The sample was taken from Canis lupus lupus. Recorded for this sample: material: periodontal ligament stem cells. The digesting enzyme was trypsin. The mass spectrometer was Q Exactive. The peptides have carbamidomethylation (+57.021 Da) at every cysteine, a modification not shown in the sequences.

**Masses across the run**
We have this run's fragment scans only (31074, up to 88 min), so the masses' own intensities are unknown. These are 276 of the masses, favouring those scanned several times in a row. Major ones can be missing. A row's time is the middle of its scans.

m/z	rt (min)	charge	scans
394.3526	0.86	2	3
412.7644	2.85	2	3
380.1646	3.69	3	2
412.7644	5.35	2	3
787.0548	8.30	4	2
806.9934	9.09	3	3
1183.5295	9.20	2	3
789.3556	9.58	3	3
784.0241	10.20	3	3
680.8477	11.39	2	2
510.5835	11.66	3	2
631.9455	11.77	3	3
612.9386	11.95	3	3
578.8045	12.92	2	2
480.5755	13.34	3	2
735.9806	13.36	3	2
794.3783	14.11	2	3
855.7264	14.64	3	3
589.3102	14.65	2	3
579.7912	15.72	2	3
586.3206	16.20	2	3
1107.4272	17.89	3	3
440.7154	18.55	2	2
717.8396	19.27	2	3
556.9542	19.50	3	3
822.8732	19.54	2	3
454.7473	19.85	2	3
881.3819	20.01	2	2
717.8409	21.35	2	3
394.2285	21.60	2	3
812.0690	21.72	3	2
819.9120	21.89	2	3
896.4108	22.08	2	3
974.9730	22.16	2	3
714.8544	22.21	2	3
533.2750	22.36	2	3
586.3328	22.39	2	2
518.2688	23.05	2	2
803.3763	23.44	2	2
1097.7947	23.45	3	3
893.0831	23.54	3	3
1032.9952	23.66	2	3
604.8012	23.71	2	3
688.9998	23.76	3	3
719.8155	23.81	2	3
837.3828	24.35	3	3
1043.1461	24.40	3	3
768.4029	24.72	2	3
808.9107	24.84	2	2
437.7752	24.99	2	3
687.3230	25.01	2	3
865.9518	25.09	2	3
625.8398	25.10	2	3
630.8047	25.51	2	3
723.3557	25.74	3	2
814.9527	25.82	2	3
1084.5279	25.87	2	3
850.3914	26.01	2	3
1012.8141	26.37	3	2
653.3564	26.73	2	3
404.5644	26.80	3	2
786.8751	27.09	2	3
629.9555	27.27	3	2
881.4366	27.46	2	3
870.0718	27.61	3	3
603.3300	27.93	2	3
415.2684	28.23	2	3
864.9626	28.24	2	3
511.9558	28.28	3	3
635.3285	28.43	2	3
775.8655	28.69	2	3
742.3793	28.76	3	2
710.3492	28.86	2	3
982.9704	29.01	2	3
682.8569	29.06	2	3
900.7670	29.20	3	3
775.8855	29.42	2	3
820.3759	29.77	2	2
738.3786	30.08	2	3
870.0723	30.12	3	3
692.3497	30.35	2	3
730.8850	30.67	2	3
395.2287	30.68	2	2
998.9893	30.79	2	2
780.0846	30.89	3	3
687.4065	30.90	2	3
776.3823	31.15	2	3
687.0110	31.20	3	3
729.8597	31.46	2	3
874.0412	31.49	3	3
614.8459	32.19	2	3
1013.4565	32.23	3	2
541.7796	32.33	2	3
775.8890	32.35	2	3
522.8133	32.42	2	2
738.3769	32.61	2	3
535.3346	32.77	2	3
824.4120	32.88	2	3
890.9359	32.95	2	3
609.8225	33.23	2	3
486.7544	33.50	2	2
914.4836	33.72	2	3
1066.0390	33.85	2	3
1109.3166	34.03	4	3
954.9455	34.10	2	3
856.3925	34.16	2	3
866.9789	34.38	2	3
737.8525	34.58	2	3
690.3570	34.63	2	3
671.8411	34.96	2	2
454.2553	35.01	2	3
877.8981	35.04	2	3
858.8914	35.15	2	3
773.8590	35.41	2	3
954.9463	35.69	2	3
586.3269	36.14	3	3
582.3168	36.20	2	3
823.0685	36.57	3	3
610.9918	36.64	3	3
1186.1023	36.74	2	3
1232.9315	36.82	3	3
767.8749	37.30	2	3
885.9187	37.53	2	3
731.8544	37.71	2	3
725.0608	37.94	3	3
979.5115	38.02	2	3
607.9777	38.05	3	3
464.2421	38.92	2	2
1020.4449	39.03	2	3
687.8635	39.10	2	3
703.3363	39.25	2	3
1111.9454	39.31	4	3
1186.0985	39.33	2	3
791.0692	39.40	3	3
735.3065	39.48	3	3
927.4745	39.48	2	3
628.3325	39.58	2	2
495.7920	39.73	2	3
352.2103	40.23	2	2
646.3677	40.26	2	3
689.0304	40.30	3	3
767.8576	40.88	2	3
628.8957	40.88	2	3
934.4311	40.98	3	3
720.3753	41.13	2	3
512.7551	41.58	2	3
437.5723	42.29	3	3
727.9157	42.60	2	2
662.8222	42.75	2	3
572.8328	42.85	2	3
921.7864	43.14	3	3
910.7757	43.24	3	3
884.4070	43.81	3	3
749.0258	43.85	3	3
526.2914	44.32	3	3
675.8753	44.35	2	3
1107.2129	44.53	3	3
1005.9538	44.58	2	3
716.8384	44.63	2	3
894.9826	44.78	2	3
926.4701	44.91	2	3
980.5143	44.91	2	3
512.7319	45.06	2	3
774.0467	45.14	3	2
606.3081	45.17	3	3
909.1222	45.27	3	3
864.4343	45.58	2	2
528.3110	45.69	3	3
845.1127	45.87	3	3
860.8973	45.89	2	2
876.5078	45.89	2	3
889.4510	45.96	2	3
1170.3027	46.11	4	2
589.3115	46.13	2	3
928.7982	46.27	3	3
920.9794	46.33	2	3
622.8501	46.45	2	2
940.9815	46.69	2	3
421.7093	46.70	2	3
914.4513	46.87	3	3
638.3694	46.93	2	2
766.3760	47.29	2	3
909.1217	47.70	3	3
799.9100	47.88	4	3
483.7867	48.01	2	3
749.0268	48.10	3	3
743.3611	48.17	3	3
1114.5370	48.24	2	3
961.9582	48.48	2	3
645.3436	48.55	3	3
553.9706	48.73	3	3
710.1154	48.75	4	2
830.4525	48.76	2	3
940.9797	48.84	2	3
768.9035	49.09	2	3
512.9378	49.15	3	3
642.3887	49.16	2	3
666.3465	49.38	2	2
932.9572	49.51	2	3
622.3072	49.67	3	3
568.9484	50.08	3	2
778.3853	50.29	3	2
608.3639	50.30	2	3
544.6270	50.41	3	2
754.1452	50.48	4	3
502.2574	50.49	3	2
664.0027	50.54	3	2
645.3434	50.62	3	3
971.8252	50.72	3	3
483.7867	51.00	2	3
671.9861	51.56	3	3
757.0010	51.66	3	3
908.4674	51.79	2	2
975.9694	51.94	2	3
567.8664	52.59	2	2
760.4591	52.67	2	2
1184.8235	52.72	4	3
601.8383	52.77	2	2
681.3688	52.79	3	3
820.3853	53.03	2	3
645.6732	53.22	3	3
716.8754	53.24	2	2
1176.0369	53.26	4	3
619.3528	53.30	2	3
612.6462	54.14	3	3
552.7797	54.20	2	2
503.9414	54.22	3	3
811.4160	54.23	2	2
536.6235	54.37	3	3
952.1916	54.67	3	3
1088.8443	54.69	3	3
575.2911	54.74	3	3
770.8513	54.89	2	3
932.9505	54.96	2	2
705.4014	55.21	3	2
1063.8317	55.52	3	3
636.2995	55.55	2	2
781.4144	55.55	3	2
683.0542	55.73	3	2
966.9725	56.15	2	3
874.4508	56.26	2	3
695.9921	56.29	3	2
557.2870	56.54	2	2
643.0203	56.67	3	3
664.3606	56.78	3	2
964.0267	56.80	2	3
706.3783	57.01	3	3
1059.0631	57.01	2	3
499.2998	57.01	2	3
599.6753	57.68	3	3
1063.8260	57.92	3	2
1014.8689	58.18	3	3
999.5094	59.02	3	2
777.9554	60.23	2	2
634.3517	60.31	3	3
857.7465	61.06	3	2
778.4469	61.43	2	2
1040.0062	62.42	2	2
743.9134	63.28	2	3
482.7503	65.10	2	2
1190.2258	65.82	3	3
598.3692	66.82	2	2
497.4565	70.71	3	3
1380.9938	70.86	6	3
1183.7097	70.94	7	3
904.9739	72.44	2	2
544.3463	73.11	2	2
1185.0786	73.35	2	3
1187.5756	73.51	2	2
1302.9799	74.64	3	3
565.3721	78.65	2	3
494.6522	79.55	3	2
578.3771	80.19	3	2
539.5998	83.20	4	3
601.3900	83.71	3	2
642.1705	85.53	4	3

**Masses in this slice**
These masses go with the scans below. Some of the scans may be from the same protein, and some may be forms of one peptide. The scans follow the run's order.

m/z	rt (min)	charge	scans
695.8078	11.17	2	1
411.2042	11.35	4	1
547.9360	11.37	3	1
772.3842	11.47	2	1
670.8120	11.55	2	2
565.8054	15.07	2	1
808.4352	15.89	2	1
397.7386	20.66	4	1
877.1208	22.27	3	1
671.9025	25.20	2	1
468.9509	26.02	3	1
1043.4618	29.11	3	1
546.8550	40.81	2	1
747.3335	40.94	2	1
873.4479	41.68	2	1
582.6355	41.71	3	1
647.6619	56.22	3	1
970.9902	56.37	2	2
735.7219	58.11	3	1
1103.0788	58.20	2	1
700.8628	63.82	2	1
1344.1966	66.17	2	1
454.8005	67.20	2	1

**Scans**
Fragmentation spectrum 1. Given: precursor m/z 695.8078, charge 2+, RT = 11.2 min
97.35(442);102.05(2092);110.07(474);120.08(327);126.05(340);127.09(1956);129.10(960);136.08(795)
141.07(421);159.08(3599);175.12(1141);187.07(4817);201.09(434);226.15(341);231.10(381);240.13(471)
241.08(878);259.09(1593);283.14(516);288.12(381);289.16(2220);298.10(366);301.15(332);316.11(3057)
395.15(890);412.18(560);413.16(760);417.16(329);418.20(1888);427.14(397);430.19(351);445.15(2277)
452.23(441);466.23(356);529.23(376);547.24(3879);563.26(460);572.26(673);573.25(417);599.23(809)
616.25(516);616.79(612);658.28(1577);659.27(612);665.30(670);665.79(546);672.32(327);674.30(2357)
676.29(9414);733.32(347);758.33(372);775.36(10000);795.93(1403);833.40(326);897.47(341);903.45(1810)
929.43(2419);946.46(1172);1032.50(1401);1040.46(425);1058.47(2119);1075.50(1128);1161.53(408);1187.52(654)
Identified fragments: y1 at 175.12 | y2 at 289.16 | y3 at 418.20 | y4 at 547.24 | y5 at 676.29 | y6 at 775.36 | y7 at 946.46 | y8 at 1075.50 | b2 at 187.07 | b3 at 316.11 | b4 at 445.15 | b5 at 616.25 | y4-H2O at 529.23 | y5-H2O at 658.28 | y6-NH3 at 758.33 | y7-NH3 at 929.43 | y8-NH3 at 1058.47 | y9-NH3 at 1187.52 | b3-H2O at 298.10 | b4-H2O at 427.14 | b5-NH3 at 599.23 | a2 at 159.08 | a3 at 288.12 | a4 at 417.16 | AE internal at 201.09 | EE-CO internal at 231.10 | EE-H2O internal at 241.08 | EE internal at 259.09 | EK(carb)-H2O internal at 283.14 | EK(carb) internal at 301.15 | EEK(carb)-H2O internal at 412.18 | EEK(carb) internal at 430.19 | immonium E at 102.05
Match: DAEEK(carb)VEEENR, probability 90%
Source protein: B-cell receptor-associated protein (BCAP31, A0A8C0T297)

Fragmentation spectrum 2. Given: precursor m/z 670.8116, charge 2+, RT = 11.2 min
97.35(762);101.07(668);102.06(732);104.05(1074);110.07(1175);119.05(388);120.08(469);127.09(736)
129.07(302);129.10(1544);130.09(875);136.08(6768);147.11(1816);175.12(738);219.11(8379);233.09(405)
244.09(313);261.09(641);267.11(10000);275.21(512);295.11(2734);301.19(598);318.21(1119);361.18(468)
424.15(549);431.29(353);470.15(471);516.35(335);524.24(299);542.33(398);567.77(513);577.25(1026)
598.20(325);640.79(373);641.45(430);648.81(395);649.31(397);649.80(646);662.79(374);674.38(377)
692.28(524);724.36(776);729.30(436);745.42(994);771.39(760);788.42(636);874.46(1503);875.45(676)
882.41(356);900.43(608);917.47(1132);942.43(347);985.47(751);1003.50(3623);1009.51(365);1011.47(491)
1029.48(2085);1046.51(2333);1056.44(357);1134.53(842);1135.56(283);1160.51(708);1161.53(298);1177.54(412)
Identified fragments: y1 at 147.11 | y2 at 318.21 | y3 at 431.29 | y5 at 674.38 | y6 at 788.42 | y7 at 917.47 | y8 at 1046.51 | y9 at 1177.54 | b2 at 295.11 | b3 at 424.15 | y1-H2O at 129.10 | y1-NH3 at 130.09 | y2-NH3 at 301.19 | y4-NH3 at 542.33 | y6-NH3 at 771.39 | y7-NH3 at 900.43 | y8-NH3 at 1029.48 | y9-NH3 at 1160.51 | a2 at 267.11 | ME-CO internal at 233.09 | EN internal at 244.09 | ME internal at 261.09 | immonium Q at 101.07 | immonium E at 102.06 | immonium M at 104.05 | immonium Y at 136.08
Match: YMEENDQLK(carb)K, probability 90%
Source protein: B-cell receptor-associated protein (BCAP31, A0A8C0T297)

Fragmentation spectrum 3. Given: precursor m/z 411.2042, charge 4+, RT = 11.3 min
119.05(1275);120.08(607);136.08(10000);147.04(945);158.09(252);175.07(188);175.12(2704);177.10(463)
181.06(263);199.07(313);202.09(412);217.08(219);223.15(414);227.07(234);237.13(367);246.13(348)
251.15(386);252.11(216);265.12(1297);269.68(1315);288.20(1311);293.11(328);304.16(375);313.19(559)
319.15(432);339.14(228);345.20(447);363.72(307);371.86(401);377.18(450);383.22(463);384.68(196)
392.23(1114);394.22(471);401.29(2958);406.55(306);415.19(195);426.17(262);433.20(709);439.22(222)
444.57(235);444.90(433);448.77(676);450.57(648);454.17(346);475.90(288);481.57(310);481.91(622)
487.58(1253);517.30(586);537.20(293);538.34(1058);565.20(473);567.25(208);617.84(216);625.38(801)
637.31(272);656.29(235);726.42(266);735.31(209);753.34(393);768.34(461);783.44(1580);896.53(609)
Identified fragments: y1 at 175.12 | y2 at 288.20 | y3 at 401.29 | y4 at 538.34 | y4 2+ at 269.68 | y5 at 625.38 | y5 2+ at 313.19 | y6 at 726.42 | y6 2+ at 363.72 | y7 at 783.44 | y7 2+ at 392.23 | y8 at 896.53 | y8 2+ at 448.77 | y9 2+ at 517.30 | y9 3+ at 345.20 | y10 3+ at 383.22 | y11 2+ at 617.84 | y12 3+ at 450.57 | b2 at 293.11 | y1-NH3 at 158.09 | a2 at 265.12 | HL-CO internal at 223.15 | HL internal at 251.15 | NH internal at 252.11 | SNH internal at 339.14 | DSNH internal at 454.17 | immonium Y at 136.08
Match: YEDSNHLGTSHLLR, probability 99%
Source protein: Cytochrome b-c1 complex subunit 2, mitochondrial (UQCRC2, A0A8C0P0Z5)

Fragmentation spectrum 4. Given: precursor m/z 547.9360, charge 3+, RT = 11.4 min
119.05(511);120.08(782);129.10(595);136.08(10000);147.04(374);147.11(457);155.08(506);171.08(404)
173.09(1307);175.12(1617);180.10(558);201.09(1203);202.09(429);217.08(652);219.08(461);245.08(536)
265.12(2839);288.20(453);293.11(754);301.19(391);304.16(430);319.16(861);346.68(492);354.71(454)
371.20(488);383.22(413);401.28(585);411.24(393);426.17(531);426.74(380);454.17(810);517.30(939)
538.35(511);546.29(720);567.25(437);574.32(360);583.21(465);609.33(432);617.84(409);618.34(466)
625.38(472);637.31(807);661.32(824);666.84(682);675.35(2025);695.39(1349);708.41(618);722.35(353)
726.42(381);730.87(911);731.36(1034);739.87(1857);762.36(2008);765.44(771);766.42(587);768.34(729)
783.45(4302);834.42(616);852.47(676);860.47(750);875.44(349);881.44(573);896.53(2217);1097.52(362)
Same neutral mass as scan 3, at another charge and at about the same time. The peaks in common include that scan's y3, y4, y5, y6, y7, y8, y9 2+ and y11 2+.
Identified fragments: y1 at 175.12 | y2 at 288.20 | y3 at 401.28 | y4 at 538.35 | y5 at 625.38 | y6 at 726.42 | y7 at 783.45 | y8 at 896.53 | y9 2+ at 517.30 | y10 2+ at 574.32 | y11 2+ at 617.84 | y12 2+ at 675.35 | y13 2+ at 739.87 | b2 at 293.11 | y6-H2O at 708.41 | y6-H2O 2+ at 354.71 | y7-H2O at 765.44 | y7-NH3 at 766.42 | y7-H2O 2+ at 383.22 | y11-NH3 2+ at 609.33 | y12-NH3 2+ at 666.84 | y13-H2O 2+ at 730.87 | a2 at 265.12 | ED-CO internal at 217.08 | ED internal at 245.08 | DSNH internal at 454.17 | immonium Y at 136.08 | y11 2+ isotope at 618.34 | y13-H2O 2+ isotope at 731.36
Match: YEDSNHLGTSHLLR, probability 99%
Source protein: Cytochrome b-c1 complex subunit 2, mitochondrial (UQCRC2, A0A8C0P0Z5)

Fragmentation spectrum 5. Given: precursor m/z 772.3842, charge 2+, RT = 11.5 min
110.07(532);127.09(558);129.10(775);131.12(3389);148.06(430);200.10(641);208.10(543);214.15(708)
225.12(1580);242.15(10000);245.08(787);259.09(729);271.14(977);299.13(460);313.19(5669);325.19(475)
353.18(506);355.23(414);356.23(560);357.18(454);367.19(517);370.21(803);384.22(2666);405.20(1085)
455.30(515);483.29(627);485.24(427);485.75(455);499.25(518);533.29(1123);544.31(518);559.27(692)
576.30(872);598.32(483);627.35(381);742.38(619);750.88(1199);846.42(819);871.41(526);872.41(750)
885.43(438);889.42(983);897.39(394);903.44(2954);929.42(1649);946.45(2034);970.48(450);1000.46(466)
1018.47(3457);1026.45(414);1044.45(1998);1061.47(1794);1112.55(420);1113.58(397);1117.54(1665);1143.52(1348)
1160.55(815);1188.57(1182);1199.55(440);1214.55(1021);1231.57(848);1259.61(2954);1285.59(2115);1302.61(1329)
Identified fragments: y1 at 148.06 | y3 at 405.20 | y4 at 576.30 | y7 at 889.42 | y8 at 946.45 | y9 at 1061.47 | y10 at 1160.55 | y11 at 1231.57 | y12 at 1302.61 | b2 at 242.15 | b3 at 313.19 | b4 at 384.22 | b5 at 483.29 | b6 at 598.32 | y2-H2O at 259.09 | y4-NH3 at 559.27 | y7-H2O at 871.41 | y8-NH3 at 929.42 | y9-NH3 at 1044.45 | y10-NH3 at 1143.52 | y11-NH3 at 1214.55 | y12-NH3 at 1285.59 | b2-NH3 at 225.12 | b4-NH3 at 367.19 | a2 at 214.15 | a4 at 356.23 | a5 at 455.30 | QA internal at 200.10 | QAA internal at 271.14 | AAVD internal at 357.18 | QAAV internal at 370.21 | PTDK(carb)KE internal at 742.38
Match: LQAAVDGPTDK(carb)KEE, probability 80%; else LQAAVDGPTDKK(carb)EE, probability 10%
Source protein: B-cell receptor-associated protein (BCAP31, A0A8C0T297)

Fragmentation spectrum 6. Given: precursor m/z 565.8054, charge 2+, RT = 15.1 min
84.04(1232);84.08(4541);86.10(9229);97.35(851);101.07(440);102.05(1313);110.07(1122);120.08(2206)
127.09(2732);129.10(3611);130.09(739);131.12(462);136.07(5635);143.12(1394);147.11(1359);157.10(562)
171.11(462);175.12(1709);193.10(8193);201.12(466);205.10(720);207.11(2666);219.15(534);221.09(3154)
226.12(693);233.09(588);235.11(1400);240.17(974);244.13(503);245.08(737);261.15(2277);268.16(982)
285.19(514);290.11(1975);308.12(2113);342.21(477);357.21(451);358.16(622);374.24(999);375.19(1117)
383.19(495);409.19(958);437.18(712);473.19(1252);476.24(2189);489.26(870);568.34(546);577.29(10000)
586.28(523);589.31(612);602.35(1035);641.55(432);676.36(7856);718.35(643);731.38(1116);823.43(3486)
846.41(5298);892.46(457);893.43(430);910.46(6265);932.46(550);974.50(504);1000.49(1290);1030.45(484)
Identified fragments: y1 at 147.11 | y2 at 261.15 | y3 at 374.24 | y4 at 489.26 | y5 at 602.35 | y6 at 731.38 | y7 at 846.41 | b2 at 285.19 | y1-H2O at 129.10 | y1-NH3 at 130.09 | y2-NH3 at 244.13 | y3-NH3 at 357.21 | y8-NH3 at 1000.49 | b2-NH3 at 268.16 | b3-NH3 at 383.19 | DEL internal at 358.16 | DELD internal at 473.19 | immonium E-H2O at 84.04 | immonium K-NH3 at 84.08 | immonium L/I at 86.10 | immonium E at 102.05
Match: LK(carb)DELDINK, probability 65%; else (carb)-LKDELDINK, probability 25%
Source protein: B-cell receptor-associated protein (BCAP31, A0A8C0T297)

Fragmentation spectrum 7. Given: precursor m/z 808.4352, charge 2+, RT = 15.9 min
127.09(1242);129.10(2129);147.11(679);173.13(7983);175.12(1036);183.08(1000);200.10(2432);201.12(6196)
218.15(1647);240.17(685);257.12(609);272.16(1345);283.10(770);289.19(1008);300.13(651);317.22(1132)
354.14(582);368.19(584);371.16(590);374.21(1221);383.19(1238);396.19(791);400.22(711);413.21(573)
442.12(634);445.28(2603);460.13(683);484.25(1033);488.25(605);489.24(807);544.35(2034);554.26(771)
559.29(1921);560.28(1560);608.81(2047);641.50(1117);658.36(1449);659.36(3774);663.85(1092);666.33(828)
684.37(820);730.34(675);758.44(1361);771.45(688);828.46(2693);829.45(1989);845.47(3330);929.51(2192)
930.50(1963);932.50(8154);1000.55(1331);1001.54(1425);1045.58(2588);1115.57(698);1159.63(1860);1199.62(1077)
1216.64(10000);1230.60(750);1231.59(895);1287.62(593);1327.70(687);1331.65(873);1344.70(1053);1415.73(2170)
Identified fragments: y1 at 147.11 | y2 at 218.15 | y3 at 317.22 | y4 at 445.28 | y5 at 544.35 | y6 at 659.36 | y7 at 758.44 | y8 at 845.47 | y9 at 932.50 | y10 at 1045.58 | y11 at 1159.63 | y12 at 1216.64 | y13 at 1344.70 | y14 at 1415.73 | b2 at 201.12 | b3 at 272.16 | b4 at 400.22 | b7 at 684.37 | y1-H2O at 129.10 | y12-NH3 at 1199.62 | y13-NH3 at 1327.70 | y13-H2O 2+ at 663.85 | b4-NH3 at 383.19 | b6-NH3 at 554.26 | a2 at 173.13 | AQ internal at 200.10 | AQG internal at 257.12 | QGN internal at 300.13 | AQGN internal at 371.16 | QGNL internal at 413.21
Match: TVAQGNLSSVDVQVAK, probability 99%
Source protein: Cytochrome b-c1 complex subunit 2, mitochondrial (UQCRC2, A0A8C0P0Z5)

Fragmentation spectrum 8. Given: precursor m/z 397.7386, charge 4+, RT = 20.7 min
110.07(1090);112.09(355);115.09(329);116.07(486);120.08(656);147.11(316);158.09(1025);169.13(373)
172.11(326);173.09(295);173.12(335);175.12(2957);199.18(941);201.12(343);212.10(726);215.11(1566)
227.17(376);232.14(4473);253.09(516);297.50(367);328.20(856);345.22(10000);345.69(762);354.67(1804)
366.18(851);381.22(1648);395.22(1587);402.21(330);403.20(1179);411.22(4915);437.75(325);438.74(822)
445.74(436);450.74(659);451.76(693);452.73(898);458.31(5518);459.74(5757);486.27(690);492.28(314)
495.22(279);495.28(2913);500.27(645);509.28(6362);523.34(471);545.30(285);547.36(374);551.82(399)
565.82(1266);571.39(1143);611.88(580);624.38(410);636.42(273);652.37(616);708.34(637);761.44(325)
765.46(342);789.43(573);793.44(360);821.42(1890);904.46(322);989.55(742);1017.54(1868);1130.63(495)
Identified fragments: y1 at 175.12 | y2 at 232.14 | y3 at 345.22 | y3 2+ at 173.12 | y4 at 458.31 | y5 at 571.39 | y10 2+ at 547.36 | y11 2+ at 611.88 | y13 3+ at 492.28 | b3 at 366.18 | b4 at 495.22 | b6 at 708.34 | b6 2+ at 354.67 | b7 at 821.42 | b7 2+ at 411.22 | b8 2+ at 459.74 | b9 at 1017.54 | b9 2+ at 509.28 | b10 at 1130.63 | b10 2+ at 565.82 | y1-NH3 at 158.09 | y2-NH3 at 215.11 | y3-NH3 at 328.20 | b7-H2O 2+ at 402.21 | b8-H2O 2+ at 450.74 | b9-H2O 2+ at 500.27 | a2 at 201.12 | a9 at 989.55 | LL-CO internal at 199.18 | LL internal at 227.17 | DH internal at 253.09 | immonium H at 110.07 | immonium R-NH3 at 112.09
Match: IDHEGRLPVLLLGR, probability 99%
Source protein: Serine protease HTRA1 (HTRA1, A0A8C0RQ32)

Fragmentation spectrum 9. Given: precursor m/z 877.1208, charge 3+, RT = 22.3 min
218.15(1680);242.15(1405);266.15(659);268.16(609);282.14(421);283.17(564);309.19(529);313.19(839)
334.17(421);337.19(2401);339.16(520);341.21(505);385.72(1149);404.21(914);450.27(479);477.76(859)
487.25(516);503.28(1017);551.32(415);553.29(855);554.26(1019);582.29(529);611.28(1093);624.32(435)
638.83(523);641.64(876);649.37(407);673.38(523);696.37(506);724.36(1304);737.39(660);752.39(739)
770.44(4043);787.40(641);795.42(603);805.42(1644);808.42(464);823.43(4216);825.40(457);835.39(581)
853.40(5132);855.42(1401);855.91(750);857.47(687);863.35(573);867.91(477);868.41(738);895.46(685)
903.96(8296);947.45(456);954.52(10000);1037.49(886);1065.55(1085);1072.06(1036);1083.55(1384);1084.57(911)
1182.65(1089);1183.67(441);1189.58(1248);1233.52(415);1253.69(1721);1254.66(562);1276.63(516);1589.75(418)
Identified fragments: y2 at 218.15 | y4 at 404.21 | y5 at 503.28 | y7 at 673.38 | y8 at 770.44 | y8 2+ at 385.72 | y9 at 857.47 | y10 at 954.52 | y10 2+ at 477.76 | y11 at 1083.55 | y13 at 1253.69 | y18 2+ at 855.42 | y19 2+ at 903.96 | y23 2+ at 1072.06 | b2 at 242.15 | b3 at 313.19 | b5 at 487.25 | b8 at 752.39 | b9 at 823.43 | y11-H2O at 1065.55 | y19-NH3 2+ at 895.46 | b9-H2O at 805.42 | PPA internal at 266.15 | PGL internal at 268.16 | SPP internal at 282.14 | PPAA internal at 337.19 | PPSG internal at 339.16 | GLVA internal at 341.21 | PSPGLV internal at 551.32 | PGLVAD internal at 553.29 | PPSGSQ internal at 554.26
Match: LQASSPPAAPPSGSQGLEPSPGLVADAK, probability 99%
Source protein: cAMP-dependent protein kinase type II-alpha regulatory subunit (PRKAR2A, A0A8I3QLN7)

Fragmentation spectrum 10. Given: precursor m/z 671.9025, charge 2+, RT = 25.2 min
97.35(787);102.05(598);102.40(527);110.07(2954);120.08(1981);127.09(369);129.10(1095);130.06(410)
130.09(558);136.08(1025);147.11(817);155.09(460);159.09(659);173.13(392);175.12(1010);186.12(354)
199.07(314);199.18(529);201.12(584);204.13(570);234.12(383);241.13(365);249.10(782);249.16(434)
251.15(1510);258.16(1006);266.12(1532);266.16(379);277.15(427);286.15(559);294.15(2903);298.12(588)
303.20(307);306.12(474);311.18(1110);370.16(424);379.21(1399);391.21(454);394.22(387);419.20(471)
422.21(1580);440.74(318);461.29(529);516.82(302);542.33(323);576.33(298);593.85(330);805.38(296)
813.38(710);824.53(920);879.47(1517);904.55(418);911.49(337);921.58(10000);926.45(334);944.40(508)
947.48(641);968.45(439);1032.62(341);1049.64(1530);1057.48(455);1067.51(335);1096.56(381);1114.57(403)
Identified fragments: y1 at 175.12 | y7 at 824.53 | y8 at 921.58 | y8 2+ at 461.29 | y9 at 1049.64 | y10 2+ at 593.85 | b2 at 294.15 | b3 at 422.21 | y2-NH3 at 286.15 | y8-NH3 at 904.55 | y9-NH3 at 1032.62 | b10-NH3 2+ at 576.33 | a1 at 129.10 | a2 at 266.16 | a3 at 394.22 | HQ internal at 266.12 | immonium H at 110.07
Match: (carb)-LHQPPVIVLQR, probability 90%
Source protein: Serine protease HTRA1 (HTRA1, A0A8C0RQ32)

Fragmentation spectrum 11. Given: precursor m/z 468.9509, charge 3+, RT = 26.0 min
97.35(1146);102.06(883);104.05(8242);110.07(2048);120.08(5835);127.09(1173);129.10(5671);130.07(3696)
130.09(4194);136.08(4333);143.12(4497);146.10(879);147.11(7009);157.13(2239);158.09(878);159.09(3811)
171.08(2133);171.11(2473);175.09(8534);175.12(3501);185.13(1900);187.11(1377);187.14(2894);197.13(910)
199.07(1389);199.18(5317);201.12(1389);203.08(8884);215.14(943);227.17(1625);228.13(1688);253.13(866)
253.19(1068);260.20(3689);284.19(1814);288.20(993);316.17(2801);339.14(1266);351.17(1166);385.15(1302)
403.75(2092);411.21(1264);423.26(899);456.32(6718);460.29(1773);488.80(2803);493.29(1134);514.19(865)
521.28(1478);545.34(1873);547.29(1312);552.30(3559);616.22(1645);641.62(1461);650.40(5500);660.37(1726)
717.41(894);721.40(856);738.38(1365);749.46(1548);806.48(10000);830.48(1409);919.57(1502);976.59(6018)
Identified fragments: y1 at 147.11 | y2 at 260.20 | y4 at 456.32 | y6 at 650.40 | y7 at 749.46 | y8 at 806.48 | y8 2+ at 403.75 | y9 at 919.57 | y9 2+ at 460.29 | y10 at 976.59 | y10 2+ at 488.80 | y11 2+ at 545.34 | b2 at 203.08 | b3 at 316.17 | y1-H2O at 129.10 | y1-NH3 at 130.09 | a2 at 175.09 | IG-CO internal at 143.12 | AL-CO internal at 157.13 | IG internal at 171.11 | AL internal at 185.13 | PV internal at 197.13 | LI-CO internal at 199.18 | LI internal at 227.17 | GLG internal at 228.13 | LIG internal at 284.19 | GVGH internal at 351.17 | immonium M at 104.05 | immonium H at 110.07
Match: MALIGLGVGHPVLK, probability 99%
Source protein: Cytochrome b-c1 complex subunit 2, mitochondrial (UQCRC2, A0A8C0P0Z5)

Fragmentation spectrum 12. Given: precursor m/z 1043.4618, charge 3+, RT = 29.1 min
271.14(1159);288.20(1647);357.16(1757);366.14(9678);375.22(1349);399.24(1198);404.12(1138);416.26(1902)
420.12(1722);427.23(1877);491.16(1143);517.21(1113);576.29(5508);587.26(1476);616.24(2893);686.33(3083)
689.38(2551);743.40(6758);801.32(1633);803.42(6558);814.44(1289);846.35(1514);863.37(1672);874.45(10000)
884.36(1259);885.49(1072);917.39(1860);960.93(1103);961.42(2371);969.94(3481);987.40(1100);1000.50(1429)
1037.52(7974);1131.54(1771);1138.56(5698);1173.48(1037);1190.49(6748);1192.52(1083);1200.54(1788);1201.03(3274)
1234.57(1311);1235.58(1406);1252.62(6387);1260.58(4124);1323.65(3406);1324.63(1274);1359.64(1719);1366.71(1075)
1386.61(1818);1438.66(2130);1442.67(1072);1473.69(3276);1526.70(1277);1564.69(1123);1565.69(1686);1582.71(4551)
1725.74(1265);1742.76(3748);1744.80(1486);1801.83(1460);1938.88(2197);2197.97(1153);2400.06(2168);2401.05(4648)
Identified fragments: y2 at 288.20 | y3 at 416.26 | y4 at 576.29 | y5 at 689.38 | y6 at 803.42 | y7 at 874.45 | y8 at 1037.52 | y9 at 1138.56 | y10 at 1252.62 | y11 at 1323.65 | y12 at 1438.66 | y14 at 1582.71 | y15 at 1742.76 | y17 at 1938.88 | y17 2+ at 969.94 | b3 at 271.14 | b5 at 427.23 | b6 at 587.26 | b7 at 686.33 | b8 at 846.35 | b9 at 917.39 | b12 at 1190.49 | b14 at 1386.61 | y3-NH3 at 399.24 | y10-NH3 at 1235.58 | y14-H2O at 1564.69 | y14-NH3 at 1565.69 | y15-NH3 at 1725.74 | y15-NH3 2+ at 863.37 | y17-H2O 2+ at 960.93 | y17-NH3 2+ at 961.42 | b10-NH3 at 987.40 | b12-NH3 at 1173.48 | PVC internal at 357.16 | PVCGSD internal at 616.24
Match: AQAGVCVCASGEPVCGSDANTYANLCQLR, probability 99%
Source protein: Serine protease HTRA1 (HTRA1, A0A8C0RQ32)

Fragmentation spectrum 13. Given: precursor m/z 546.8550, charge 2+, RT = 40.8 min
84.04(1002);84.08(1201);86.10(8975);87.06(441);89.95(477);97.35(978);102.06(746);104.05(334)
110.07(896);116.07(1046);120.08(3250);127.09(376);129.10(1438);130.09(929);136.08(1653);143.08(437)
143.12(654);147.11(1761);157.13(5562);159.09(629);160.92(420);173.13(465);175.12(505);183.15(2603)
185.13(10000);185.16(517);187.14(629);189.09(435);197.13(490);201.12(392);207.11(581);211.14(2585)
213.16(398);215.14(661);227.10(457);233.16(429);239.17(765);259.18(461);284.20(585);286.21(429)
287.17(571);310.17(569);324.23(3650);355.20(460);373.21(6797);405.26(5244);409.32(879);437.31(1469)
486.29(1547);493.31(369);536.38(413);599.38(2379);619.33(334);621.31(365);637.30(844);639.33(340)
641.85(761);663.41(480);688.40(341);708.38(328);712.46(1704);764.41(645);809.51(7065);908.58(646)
Identified fragments: y1 at 147.11 | y3 at 373.21 | y4 at 486.29 | y5 at 599.38 | y6 at 712.46 | y7 at 809.51 | y7 2+ at 405.26 | y8 at 908.58 | b2 at 185.13 | b3 at 284.20 | y1-H2O at 129.10 | y1-NH3 at 130.09 | y3-H2O at 355.20 | a2 at 157.13 | PL-CO internal at 183.15 | LV-CO internal at 185.16 | VP internal at 197.13 | PL internal at 211.14 | LV internal at 213.16 | PE internal at 227.10 | PLL internal at 324.23 | PLLL internal at 437.31 | PLLLPE internal at 663.41 | immonium E-H2O at 84.04 | immonium K-NH3 at 84.08 | immonium L/I at 86.10 | immonium E at 102.06
Match: ALVPLLLPEK, probability 99%
Source protein: Mannose-P-dolichol utilization defect 1 protein (MPDU1, A0A8C0Q754)

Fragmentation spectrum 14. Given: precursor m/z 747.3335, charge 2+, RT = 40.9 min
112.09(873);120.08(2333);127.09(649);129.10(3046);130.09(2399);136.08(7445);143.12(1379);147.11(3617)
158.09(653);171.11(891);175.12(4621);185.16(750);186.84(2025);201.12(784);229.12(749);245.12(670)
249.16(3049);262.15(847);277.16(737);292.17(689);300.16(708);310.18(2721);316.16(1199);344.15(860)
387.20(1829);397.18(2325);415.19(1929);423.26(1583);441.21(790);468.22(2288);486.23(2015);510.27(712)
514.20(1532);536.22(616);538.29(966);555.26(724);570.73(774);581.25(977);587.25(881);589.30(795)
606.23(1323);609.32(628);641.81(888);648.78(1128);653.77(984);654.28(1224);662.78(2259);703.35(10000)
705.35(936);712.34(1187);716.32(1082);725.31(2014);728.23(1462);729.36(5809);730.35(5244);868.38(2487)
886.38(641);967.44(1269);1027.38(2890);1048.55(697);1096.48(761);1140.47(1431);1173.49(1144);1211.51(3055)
Identified fragments: no ion series assigned
Match: no confident match

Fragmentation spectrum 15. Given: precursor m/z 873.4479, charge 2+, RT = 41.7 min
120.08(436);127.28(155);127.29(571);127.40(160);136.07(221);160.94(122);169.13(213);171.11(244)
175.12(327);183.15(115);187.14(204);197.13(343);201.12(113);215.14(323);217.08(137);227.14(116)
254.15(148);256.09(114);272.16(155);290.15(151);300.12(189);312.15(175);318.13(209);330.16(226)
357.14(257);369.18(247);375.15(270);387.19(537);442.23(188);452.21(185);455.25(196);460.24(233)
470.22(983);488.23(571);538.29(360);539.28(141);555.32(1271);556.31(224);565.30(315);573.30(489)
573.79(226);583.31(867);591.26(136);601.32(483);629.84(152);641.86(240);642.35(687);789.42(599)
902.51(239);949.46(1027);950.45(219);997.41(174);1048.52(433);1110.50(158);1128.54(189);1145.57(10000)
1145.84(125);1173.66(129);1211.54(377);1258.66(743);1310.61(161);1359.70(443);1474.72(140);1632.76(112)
Identified fragments: y1 at 175.12 | y5 at 555.32 | y6 at 642.35 | y7 at 789.42 | y8 at 949.46 | y9 at 1048.52 | y10 at 1145.57 | y10 2+ at 573.30 | y11 at 1258.66 | y11 2+ at 629.84 | y12 at 1359.70 | y13 at 1474.72 | b2 at 171.11 | b3 at 272.16 | b4 at 387.19 | b5 at 488.23 | b6 at 601.32 | y5-NH3 at 538.29 | y10-NH3 at 1128.54 | b3-H2O at 254.15 | b4-H2O at 369.18 | b5-H2O at 470.22 | b6-H2O at 583.31 | a5 at 460.24 | PV-CO internal at 169.13 | TL-CO internal at 187.14 | PV internal at 197.13 | TL internal at 215.14 | TD internal at 217.08 | TDT-H2O internal at 300.12 | DTL-H2O internal at 312.15 | TDT internal at 318.13 | DTL internal at 330.16 | GTDT internal at 375.15 | PVCFS internal at 591.26 | immonium F at 120.08
Match: LGTDTLPVCFSPPSVR, probability 99%
Source protein: Leucine rich repeat containing 15 (LOC119877844, A0A8C0RST9)

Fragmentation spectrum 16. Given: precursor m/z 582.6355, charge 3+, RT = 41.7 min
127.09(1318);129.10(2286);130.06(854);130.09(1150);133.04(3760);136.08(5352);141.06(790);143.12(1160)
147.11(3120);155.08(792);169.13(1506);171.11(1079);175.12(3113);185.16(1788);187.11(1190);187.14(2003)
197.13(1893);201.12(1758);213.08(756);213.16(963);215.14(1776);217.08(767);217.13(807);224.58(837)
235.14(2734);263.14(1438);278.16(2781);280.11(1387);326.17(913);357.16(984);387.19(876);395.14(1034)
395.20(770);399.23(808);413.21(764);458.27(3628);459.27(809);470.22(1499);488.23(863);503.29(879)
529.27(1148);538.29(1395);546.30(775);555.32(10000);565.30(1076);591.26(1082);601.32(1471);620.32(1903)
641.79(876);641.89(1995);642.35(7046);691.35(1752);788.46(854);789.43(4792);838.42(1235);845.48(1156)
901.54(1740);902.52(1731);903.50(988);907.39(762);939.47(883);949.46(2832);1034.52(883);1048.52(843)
Same neutral mass as scan 15, at another charge and at about the same time. The peaks in common include that scan's b5, b6, y1, y5, y6, y7, y8 and y9.
Identified fragments: y1 at 175.12 | y4 at 458.27 | y5 at 555.32 | y5 2+ at 278.16 | y6 at 642.35 | y7 at 789.43 | y8 at 949.46 | y9 at 1048.52 | b2 at 171.11 | b4 at 387.19 | b5 at 488.23 | b6 at 601.32 | y5-NH3 at 538.29 | b5-H2O at 470.22 | a2 at 143.12 | PVC internal at 357.16 | CFS internal at 395.14 | PVCFS internal at 591.26 | immonium C(cam) at 133.04
Match: LGTDTLPVCFSPPSVR, probability 99%
Source protein: Leucine rich repeat containing 15 (LOC119877844, A0A8C0RST9)

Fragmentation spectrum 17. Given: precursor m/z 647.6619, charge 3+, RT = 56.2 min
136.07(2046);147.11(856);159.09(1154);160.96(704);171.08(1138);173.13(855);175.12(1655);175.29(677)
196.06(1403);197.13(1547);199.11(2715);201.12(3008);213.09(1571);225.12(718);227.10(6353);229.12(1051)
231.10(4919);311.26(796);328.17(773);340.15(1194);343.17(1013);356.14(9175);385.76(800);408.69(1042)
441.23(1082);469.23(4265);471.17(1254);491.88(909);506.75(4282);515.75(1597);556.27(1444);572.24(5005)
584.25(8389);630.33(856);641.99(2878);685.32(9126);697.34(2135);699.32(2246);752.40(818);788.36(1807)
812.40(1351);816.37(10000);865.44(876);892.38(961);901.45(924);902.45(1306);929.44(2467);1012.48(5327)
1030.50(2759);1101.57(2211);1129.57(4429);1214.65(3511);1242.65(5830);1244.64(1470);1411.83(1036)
Identified fragments: y2 at 231.10 | y6 at 699.32 | y7 at 812.40 | b3 at 328.17 | b5 at 572.24 | b6 at 685.32 | b6 2+ at 343.17 | b7 at 816.37 | b7 2+ at 408.69 | b8 at 929.44 | b9 at 1030.50 | b9 2+ at 515.75 | b10 at 1129.57 | b11 at 1242.65 | y2-H2O at 213.09 | y5-H2O at 584.25 | b9-H2O at 1012.48 | b9-H2O 2+ at 506.75 | a8 at 901.45 | a10 at 1101.57 | a11 at 1214.65 | prec-NH3 3+ at 641.99 | TV-CO internal at 173.13 | PE-CO internal at 199.11 | TV internal at 201.12 | PE internal at 227.10 | DI internal at 229.12 | PEE internal at 356.14 | IPEE internal at 469.23
Match: RGNEDIMITVIPEEIDP, probability 99%
Source protein: Serine protease HTRA1 (HTRA1, A0A8C0RQ32)

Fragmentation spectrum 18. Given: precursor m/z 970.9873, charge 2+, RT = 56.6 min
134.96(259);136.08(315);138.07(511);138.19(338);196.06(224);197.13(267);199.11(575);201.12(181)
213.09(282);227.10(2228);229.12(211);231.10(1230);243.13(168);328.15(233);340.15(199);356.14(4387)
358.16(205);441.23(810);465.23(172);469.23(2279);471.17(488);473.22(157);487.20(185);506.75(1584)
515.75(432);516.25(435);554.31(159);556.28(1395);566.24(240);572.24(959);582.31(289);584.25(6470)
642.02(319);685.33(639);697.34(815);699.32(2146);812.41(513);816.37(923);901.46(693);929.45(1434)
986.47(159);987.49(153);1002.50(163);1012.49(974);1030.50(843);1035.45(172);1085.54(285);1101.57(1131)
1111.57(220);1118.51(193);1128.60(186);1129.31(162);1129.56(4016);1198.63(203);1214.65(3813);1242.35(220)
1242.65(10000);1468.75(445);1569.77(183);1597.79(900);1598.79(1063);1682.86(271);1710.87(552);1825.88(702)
Same neutral mass as scan 17, at another charge and at about the same time. The peaks in common include scan 17's b8, b9, b9 2+, b10, b11, y2, y6 and y7.
Identified fragments: y2 at 231.10 | y4 at 473.22 | y6 at 699.32 | y7 at 812.41 | b5 at 572.24 | b6 at 685.33 | b7 at 816.37 | b8 at 929.45 | b8 2+ at 465.23 | b9 at 1030.50 | b9 2+ at 515.75 | b10 at 1129.56 | b11 at 1242.65 | b13 at 1468.75 | b14 at 1597.79 | b15 at 1710.87 | b16 at 1825.88 | y2-H2O at 213.09 | y5-H2O at 584.25 | b9-H2O at 1012.49 | b9-H2O 2+ at 506.75 | b10-H2O at 1111.57 | b10-H2O 2+ at 556.28 | a8 at 901.46 | a9 at 1002.50 | a10 at 1101.57 | a11 at 1214.65 | PE-CO internal at 199.11 | TV internal at 201.12 | PE internal at 227.10 | DI internal at 229.12 | EI internal at 243.13 | EDI-H2O internal at 340.15 | PEE internal at 356.14 | EDI internal at 358.16 | IPEE internal at 469.23 | EEID internal at 487.20 | b9 2+ isotope at 516.25 | b14 isotope at 1598.79
Match: RGNEDIMITVIPEEIDP, probability 99%
Source protein: Serine protease HTRA1 (HTRA1, A0A8C0RQ32)

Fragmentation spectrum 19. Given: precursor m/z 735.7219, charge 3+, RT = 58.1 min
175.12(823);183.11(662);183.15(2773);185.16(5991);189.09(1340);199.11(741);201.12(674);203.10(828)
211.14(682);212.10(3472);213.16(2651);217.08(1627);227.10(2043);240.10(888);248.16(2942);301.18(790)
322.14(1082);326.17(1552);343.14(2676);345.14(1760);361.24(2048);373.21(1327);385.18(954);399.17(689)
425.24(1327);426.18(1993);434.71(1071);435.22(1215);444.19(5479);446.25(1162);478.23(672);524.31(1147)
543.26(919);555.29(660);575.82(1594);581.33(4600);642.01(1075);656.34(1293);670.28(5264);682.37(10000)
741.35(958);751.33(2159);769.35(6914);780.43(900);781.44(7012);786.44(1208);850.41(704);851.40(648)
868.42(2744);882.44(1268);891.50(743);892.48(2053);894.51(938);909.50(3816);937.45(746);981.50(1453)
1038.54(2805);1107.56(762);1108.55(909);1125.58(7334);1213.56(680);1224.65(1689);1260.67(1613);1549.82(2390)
Identified fragments: y2 at 248.16 | y3 at 361.24 | y4 at 524.31 | y5 at 581.33 | y6 at 682.37 | y7 at 781.44 | y8 at 909.50 | y9 at 1038.54 | y10 at 1125.58 | y11 at 1224.65 | y14 at 1549.82 | b2 at 213.16 | b5 at 555.29 | b6 at 656.34 | b8 at 882.44 | b9 at 981.50 | y8-H2O at 891.50 | y8-NH3 at 892.48 | y8-H2O 2+ at 446.25 | y10-H2O at 1107.56 | y10-NH3 at 1108.55 | a2 at 185.16 | VT-H2O internal at 183.11 | SE-CO internal at 189.09 | TP internal at 199.11 | VT internal at 201.12 | PN internal at 212.10 | SE internal at 217.08 | PE internal at 227.10 | TGY internal at 322.14 | PEV internal at 326.17 | PNM internal at 343.14 | SEQ internal at 345.14 | PEVV internal at 425.24 | TGYL internal at 435.22 | PNMT internal at 444.19 | PNMTPE internal at 670.28
Match: LVPNMTPEVVSEQVTGYLTK, probability 99%
Source protein: Cytosolic non-specific dipeptidase (CNDP2, A0A8C0LZG9)

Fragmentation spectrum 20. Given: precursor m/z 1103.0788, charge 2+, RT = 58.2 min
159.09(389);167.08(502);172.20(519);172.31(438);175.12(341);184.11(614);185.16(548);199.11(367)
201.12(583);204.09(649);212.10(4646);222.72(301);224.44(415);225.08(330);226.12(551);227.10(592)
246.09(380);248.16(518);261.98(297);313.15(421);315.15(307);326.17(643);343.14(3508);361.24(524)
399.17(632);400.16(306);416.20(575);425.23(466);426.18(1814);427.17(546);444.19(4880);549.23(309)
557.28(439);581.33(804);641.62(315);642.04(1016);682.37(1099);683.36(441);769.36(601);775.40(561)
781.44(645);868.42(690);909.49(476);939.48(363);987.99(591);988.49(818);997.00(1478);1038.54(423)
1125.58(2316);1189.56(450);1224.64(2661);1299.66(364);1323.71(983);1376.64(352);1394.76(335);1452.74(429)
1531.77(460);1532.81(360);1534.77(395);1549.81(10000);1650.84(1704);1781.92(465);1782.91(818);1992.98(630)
The same neutral mass as scan 19, at another charge and at about the same time. Recurring here: scan 19's y5, y6, y7, y8, y9, y10, y11 and y14.
Identified fragments: y2 at 248.16 | y3 at 361.24 | y5 at 581.33 | y6 at 682.37 | y7 at 781.44 | y8 at 909.49 | y9 at 1038.54 | y10 at 1125.58 | y11 at 1224.64 | y12 at 1323.71 | y13 at 1452.74 | y14 at 1549.81 | y14 2+ at 775.40 | y15 at 1650.84 | y18 at 1992.98 | y18 2+ at 997.00 | y18-H2O 2+ at 987.99 | y18-NH3 2+ at 988.49 | a2 at 185.16 | PN-CO internal at 184.11 | TP internal at 199.11 | VT internal at 201.12 | PN internal at 212.10 | PE internal at 227.10 | NM internal at 246.09 | PEV internal at 326.17 | PNM internal at 343.14 | PNMT internal at 444.19
Match: LVPNMTPEVVSEQVTGYLTK, probability 99%
Source protein: Cytosolic non-specific dipeptidase (CNDP2, A0A8C0LZG9)

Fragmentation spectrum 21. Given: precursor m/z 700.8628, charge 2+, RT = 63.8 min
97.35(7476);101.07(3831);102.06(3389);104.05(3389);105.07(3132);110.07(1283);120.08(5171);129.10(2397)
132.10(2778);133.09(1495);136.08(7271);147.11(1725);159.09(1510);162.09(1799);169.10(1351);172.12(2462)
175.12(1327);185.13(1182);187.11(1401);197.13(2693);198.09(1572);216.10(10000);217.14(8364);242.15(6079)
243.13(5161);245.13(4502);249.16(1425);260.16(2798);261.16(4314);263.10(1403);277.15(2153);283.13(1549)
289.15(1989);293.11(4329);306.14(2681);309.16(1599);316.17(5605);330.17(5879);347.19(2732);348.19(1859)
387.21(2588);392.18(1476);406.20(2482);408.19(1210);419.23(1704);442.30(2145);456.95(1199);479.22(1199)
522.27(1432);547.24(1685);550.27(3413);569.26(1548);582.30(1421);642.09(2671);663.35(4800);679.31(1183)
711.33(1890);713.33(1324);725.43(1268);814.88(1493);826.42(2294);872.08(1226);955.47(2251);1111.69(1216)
Identified fragments: y1 at 132.10 | y2 at 260.16 | y3 at 347.19 | b2 at 245.13 | b3 at 316.17 | b4 at 387.21 | b5 at 550.27 | b6 at 663.35 | b7 at 826.42 | b8 at 955.47 | y2-H2O at 242.15 | y2-NH3 at 243.13 | y3-NH3 at 330.17 | a2 at 217.14 | a5 at 522.27 | AAY internal at 306.14 | AYL internal at 348.19 | YEV internal at 392.18 | LYE internal at 406.20 | LAAY internal at 419.23 | YLYE internal at 569.26 | immonium Q at 101.07 | immonium E at 102.06 | immonium M at 104.05 | immonium Y at 136.08
Match: MLAAYLYEVSQL, probability 99%
Source protein: Cytosolic non-specific dipeptidase (CNDP2, A0A8C0LZG9)

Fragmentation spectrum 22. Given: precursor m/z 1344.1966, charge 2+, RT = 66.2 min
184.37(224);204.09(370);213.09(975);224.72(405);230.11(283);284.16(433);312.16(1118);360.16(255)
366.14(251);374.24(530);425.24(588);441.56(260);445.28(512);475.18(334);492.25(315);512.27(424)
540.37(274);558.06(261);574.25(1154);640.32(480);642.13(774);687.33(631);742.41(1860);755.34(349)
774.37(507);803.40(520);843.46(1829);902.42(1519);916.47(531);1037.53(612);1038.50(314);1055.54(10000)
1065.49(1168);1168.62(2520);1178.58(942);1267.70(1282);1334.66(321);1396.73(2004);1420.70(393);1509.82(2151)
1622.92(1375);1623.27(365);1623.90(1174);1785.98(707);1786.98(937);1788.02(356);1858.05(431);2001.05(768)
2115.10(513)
Identified fragments: y4 at 374.24 | y5 at 445.28 | y8 at 742.41 | y9 at 843.46 | y11 at 1055.54 | y12 at 1168.62 | y13 at 1267.70 | y14 at 1396.73 | y15 at 1509.82 | y16 at 1622.92 | y17 at 1785.98 | y20 at 2001.05 | b3 at 360.16 | b4 at 475.18 | b5 at 574.25 | b6 at 687.33 | b7 at 774.37 | b9 at 902.42 | b10 at 1065.49 | b11 at 1178.58 | b13 at 1420.70 | y11-H2O at 1037.53 | y11-NH3 at 1038.50 | PD internal at 213.09 | PDV internal at 312.16 | PDVL internal at 425.24 | PDVLS internal at 512.27 | y17 isotope at 1786.98
Match: DFPDVLSGAYIIEVIPDTPAEAGGLK, probability 99%
Source protein: Serine protease HTRA1 (HTRA1, A0A8C0RQ32)

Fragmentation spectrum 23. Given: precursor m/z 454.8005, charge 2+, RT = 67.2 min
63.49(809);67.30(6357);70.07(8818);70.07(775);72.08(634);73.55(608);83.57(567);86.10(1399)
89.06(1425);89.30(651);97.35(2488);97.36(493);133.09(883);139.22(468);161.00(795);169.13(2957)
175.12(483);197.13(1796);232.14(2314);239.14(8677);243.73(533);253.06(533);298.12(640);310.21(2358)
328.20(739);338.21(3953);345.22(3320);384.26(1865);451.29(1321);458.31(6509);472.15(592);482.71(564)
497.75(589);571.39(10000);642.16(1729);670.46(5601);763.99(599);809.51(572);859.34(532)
Against scan 8, this peptide measures about 679.34 Da lighter. Shared peaks include that scan's y1, y2, y3, y4 and y5. Moved by the same mass: that scan's b9 to 338.21 (b3 here), b10 to 451.29 (b4 here).
Identified fragments: y1 at 175.12 | y2 at 232.14 | y3 at 345.22 | y4 at 458.31 | y5 at 571.39 | y6 at 670.46 | y7 2+ at 384.26 | b2 at 239.14 | b3 at 338.21 | b4 at 451.29 | y3-NH3 at 328.20 | a3 at 310.21 | PV-CO internal at 169.13 | PV internal at 197.13 | immonium P at 70.07 | immonium V at 72.08 | immonium L/I at 86.10
Match: (fo)-LPVLLLGR, probability 90%
Source protein: Serine protease HTRA1 (HTRA1, A0A8C0RQ32)

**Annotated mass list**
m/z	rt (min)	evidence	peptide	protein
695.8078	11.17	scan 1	DAEEK(carb)VEEENR	BCAP31
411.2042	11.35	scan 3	YEDSNHLGTSHLLR	UQCRC2
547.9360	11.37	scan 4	YEDSNHLGTSHLLR	UQCRC2
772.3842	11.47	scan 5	LQAAVDGPTDK(carb)KEE (site uncertain)	BCAP31
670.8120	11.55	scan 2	YMEENDQLK(carb)K	BCAP31
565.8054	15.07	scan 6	LK(carb)DELDINK (site uncertain)	BCAP31
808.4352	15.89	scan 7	TVAQGNLSSVDVQVAK	UQCRC2
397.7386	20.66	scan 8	IDHEGRLPVLLLGR	HTRA1
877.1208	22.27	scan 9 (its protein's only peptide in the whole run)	LQASSPPAAPPSGSQGLEPSPGLVADAK	PRKAR2A (rests on one peptide)
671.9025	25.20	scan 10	(carb)-LHQPPVIVLQR	HTRA1
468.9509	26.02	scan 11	MALIGLGVGHPVLK	UQCRC2
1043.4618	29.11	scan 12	AQAGVCVCASGEPVCGSDANTYANLCQLR	HTRA1
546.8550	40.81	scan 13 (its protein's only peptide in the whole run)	ALVPLLLPEK	MPDU1 (rests on one peptide)
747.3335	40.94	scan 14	unknown	-
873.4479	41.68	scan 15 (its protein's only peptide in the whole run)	LGTDTLPVCFSPPSVR	Leucine rich repeat containing 15 (A0A8C0RST9) (rests on one peptide)
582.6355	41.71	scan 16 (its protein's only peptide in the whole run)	LGTDTLPVCFSPPSVR	Leucine rich repeat containing 15 (A0A8C0RST9) (rests on one peptide)
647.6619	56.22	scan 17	RGNEDIMITVIPEEIDP	HTRA1
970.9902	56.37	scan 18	RGNEDIMITVIPEEIDP	HTRA1
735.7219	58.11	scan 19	LVPNMTPEVVSEQVTGYLTK	CNDP2
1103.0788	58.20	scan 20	LVPNMTPEVVSEQVTGYLTK	CNDP2
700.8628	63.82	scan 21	MLAAYLYEVSQL	CNDP2
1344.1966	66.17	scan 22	DFPDVLSGAYIIEVIPDTPAEAGGLK	HTRA1
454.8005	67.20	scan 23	(fo)-LPVLLLGR	HTRA1

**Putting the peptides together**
- Scans 1, 2, 5 and 6: 4 peptides of B-cell receptor-associated protein (BCAP31, A0A8C0T297). These scans cover residues 150-159, 172-182, 191-199 and 233-246 of its 246 residues.
- Scans 3, 4, 7 and 11: 3 peptides of Cytochrome b-c1 complex subunit 2, mitochondrial (UQCRC2, A0A8C0P0Z5). These scans cover residues 71-84, 218-231 and 360-375 of its 453 residues.
- Scans 8, 10, 12, 17, 18, 22 and 23: 6 peptides of Serine protease HTRA1 (HTRA1, A0A8C0RQ32). These scans cover residues 110-138, 147-157, 261-274, 409-434 and 469-485 of its 485 residues.
- Scans 19, 20 and 21: 2 peptides of Cytosolic non-specific dipeptidase (CNDP2, A0A8C0LZG9). These scans cover residues 344-363 and 462-473 of its 473 residues.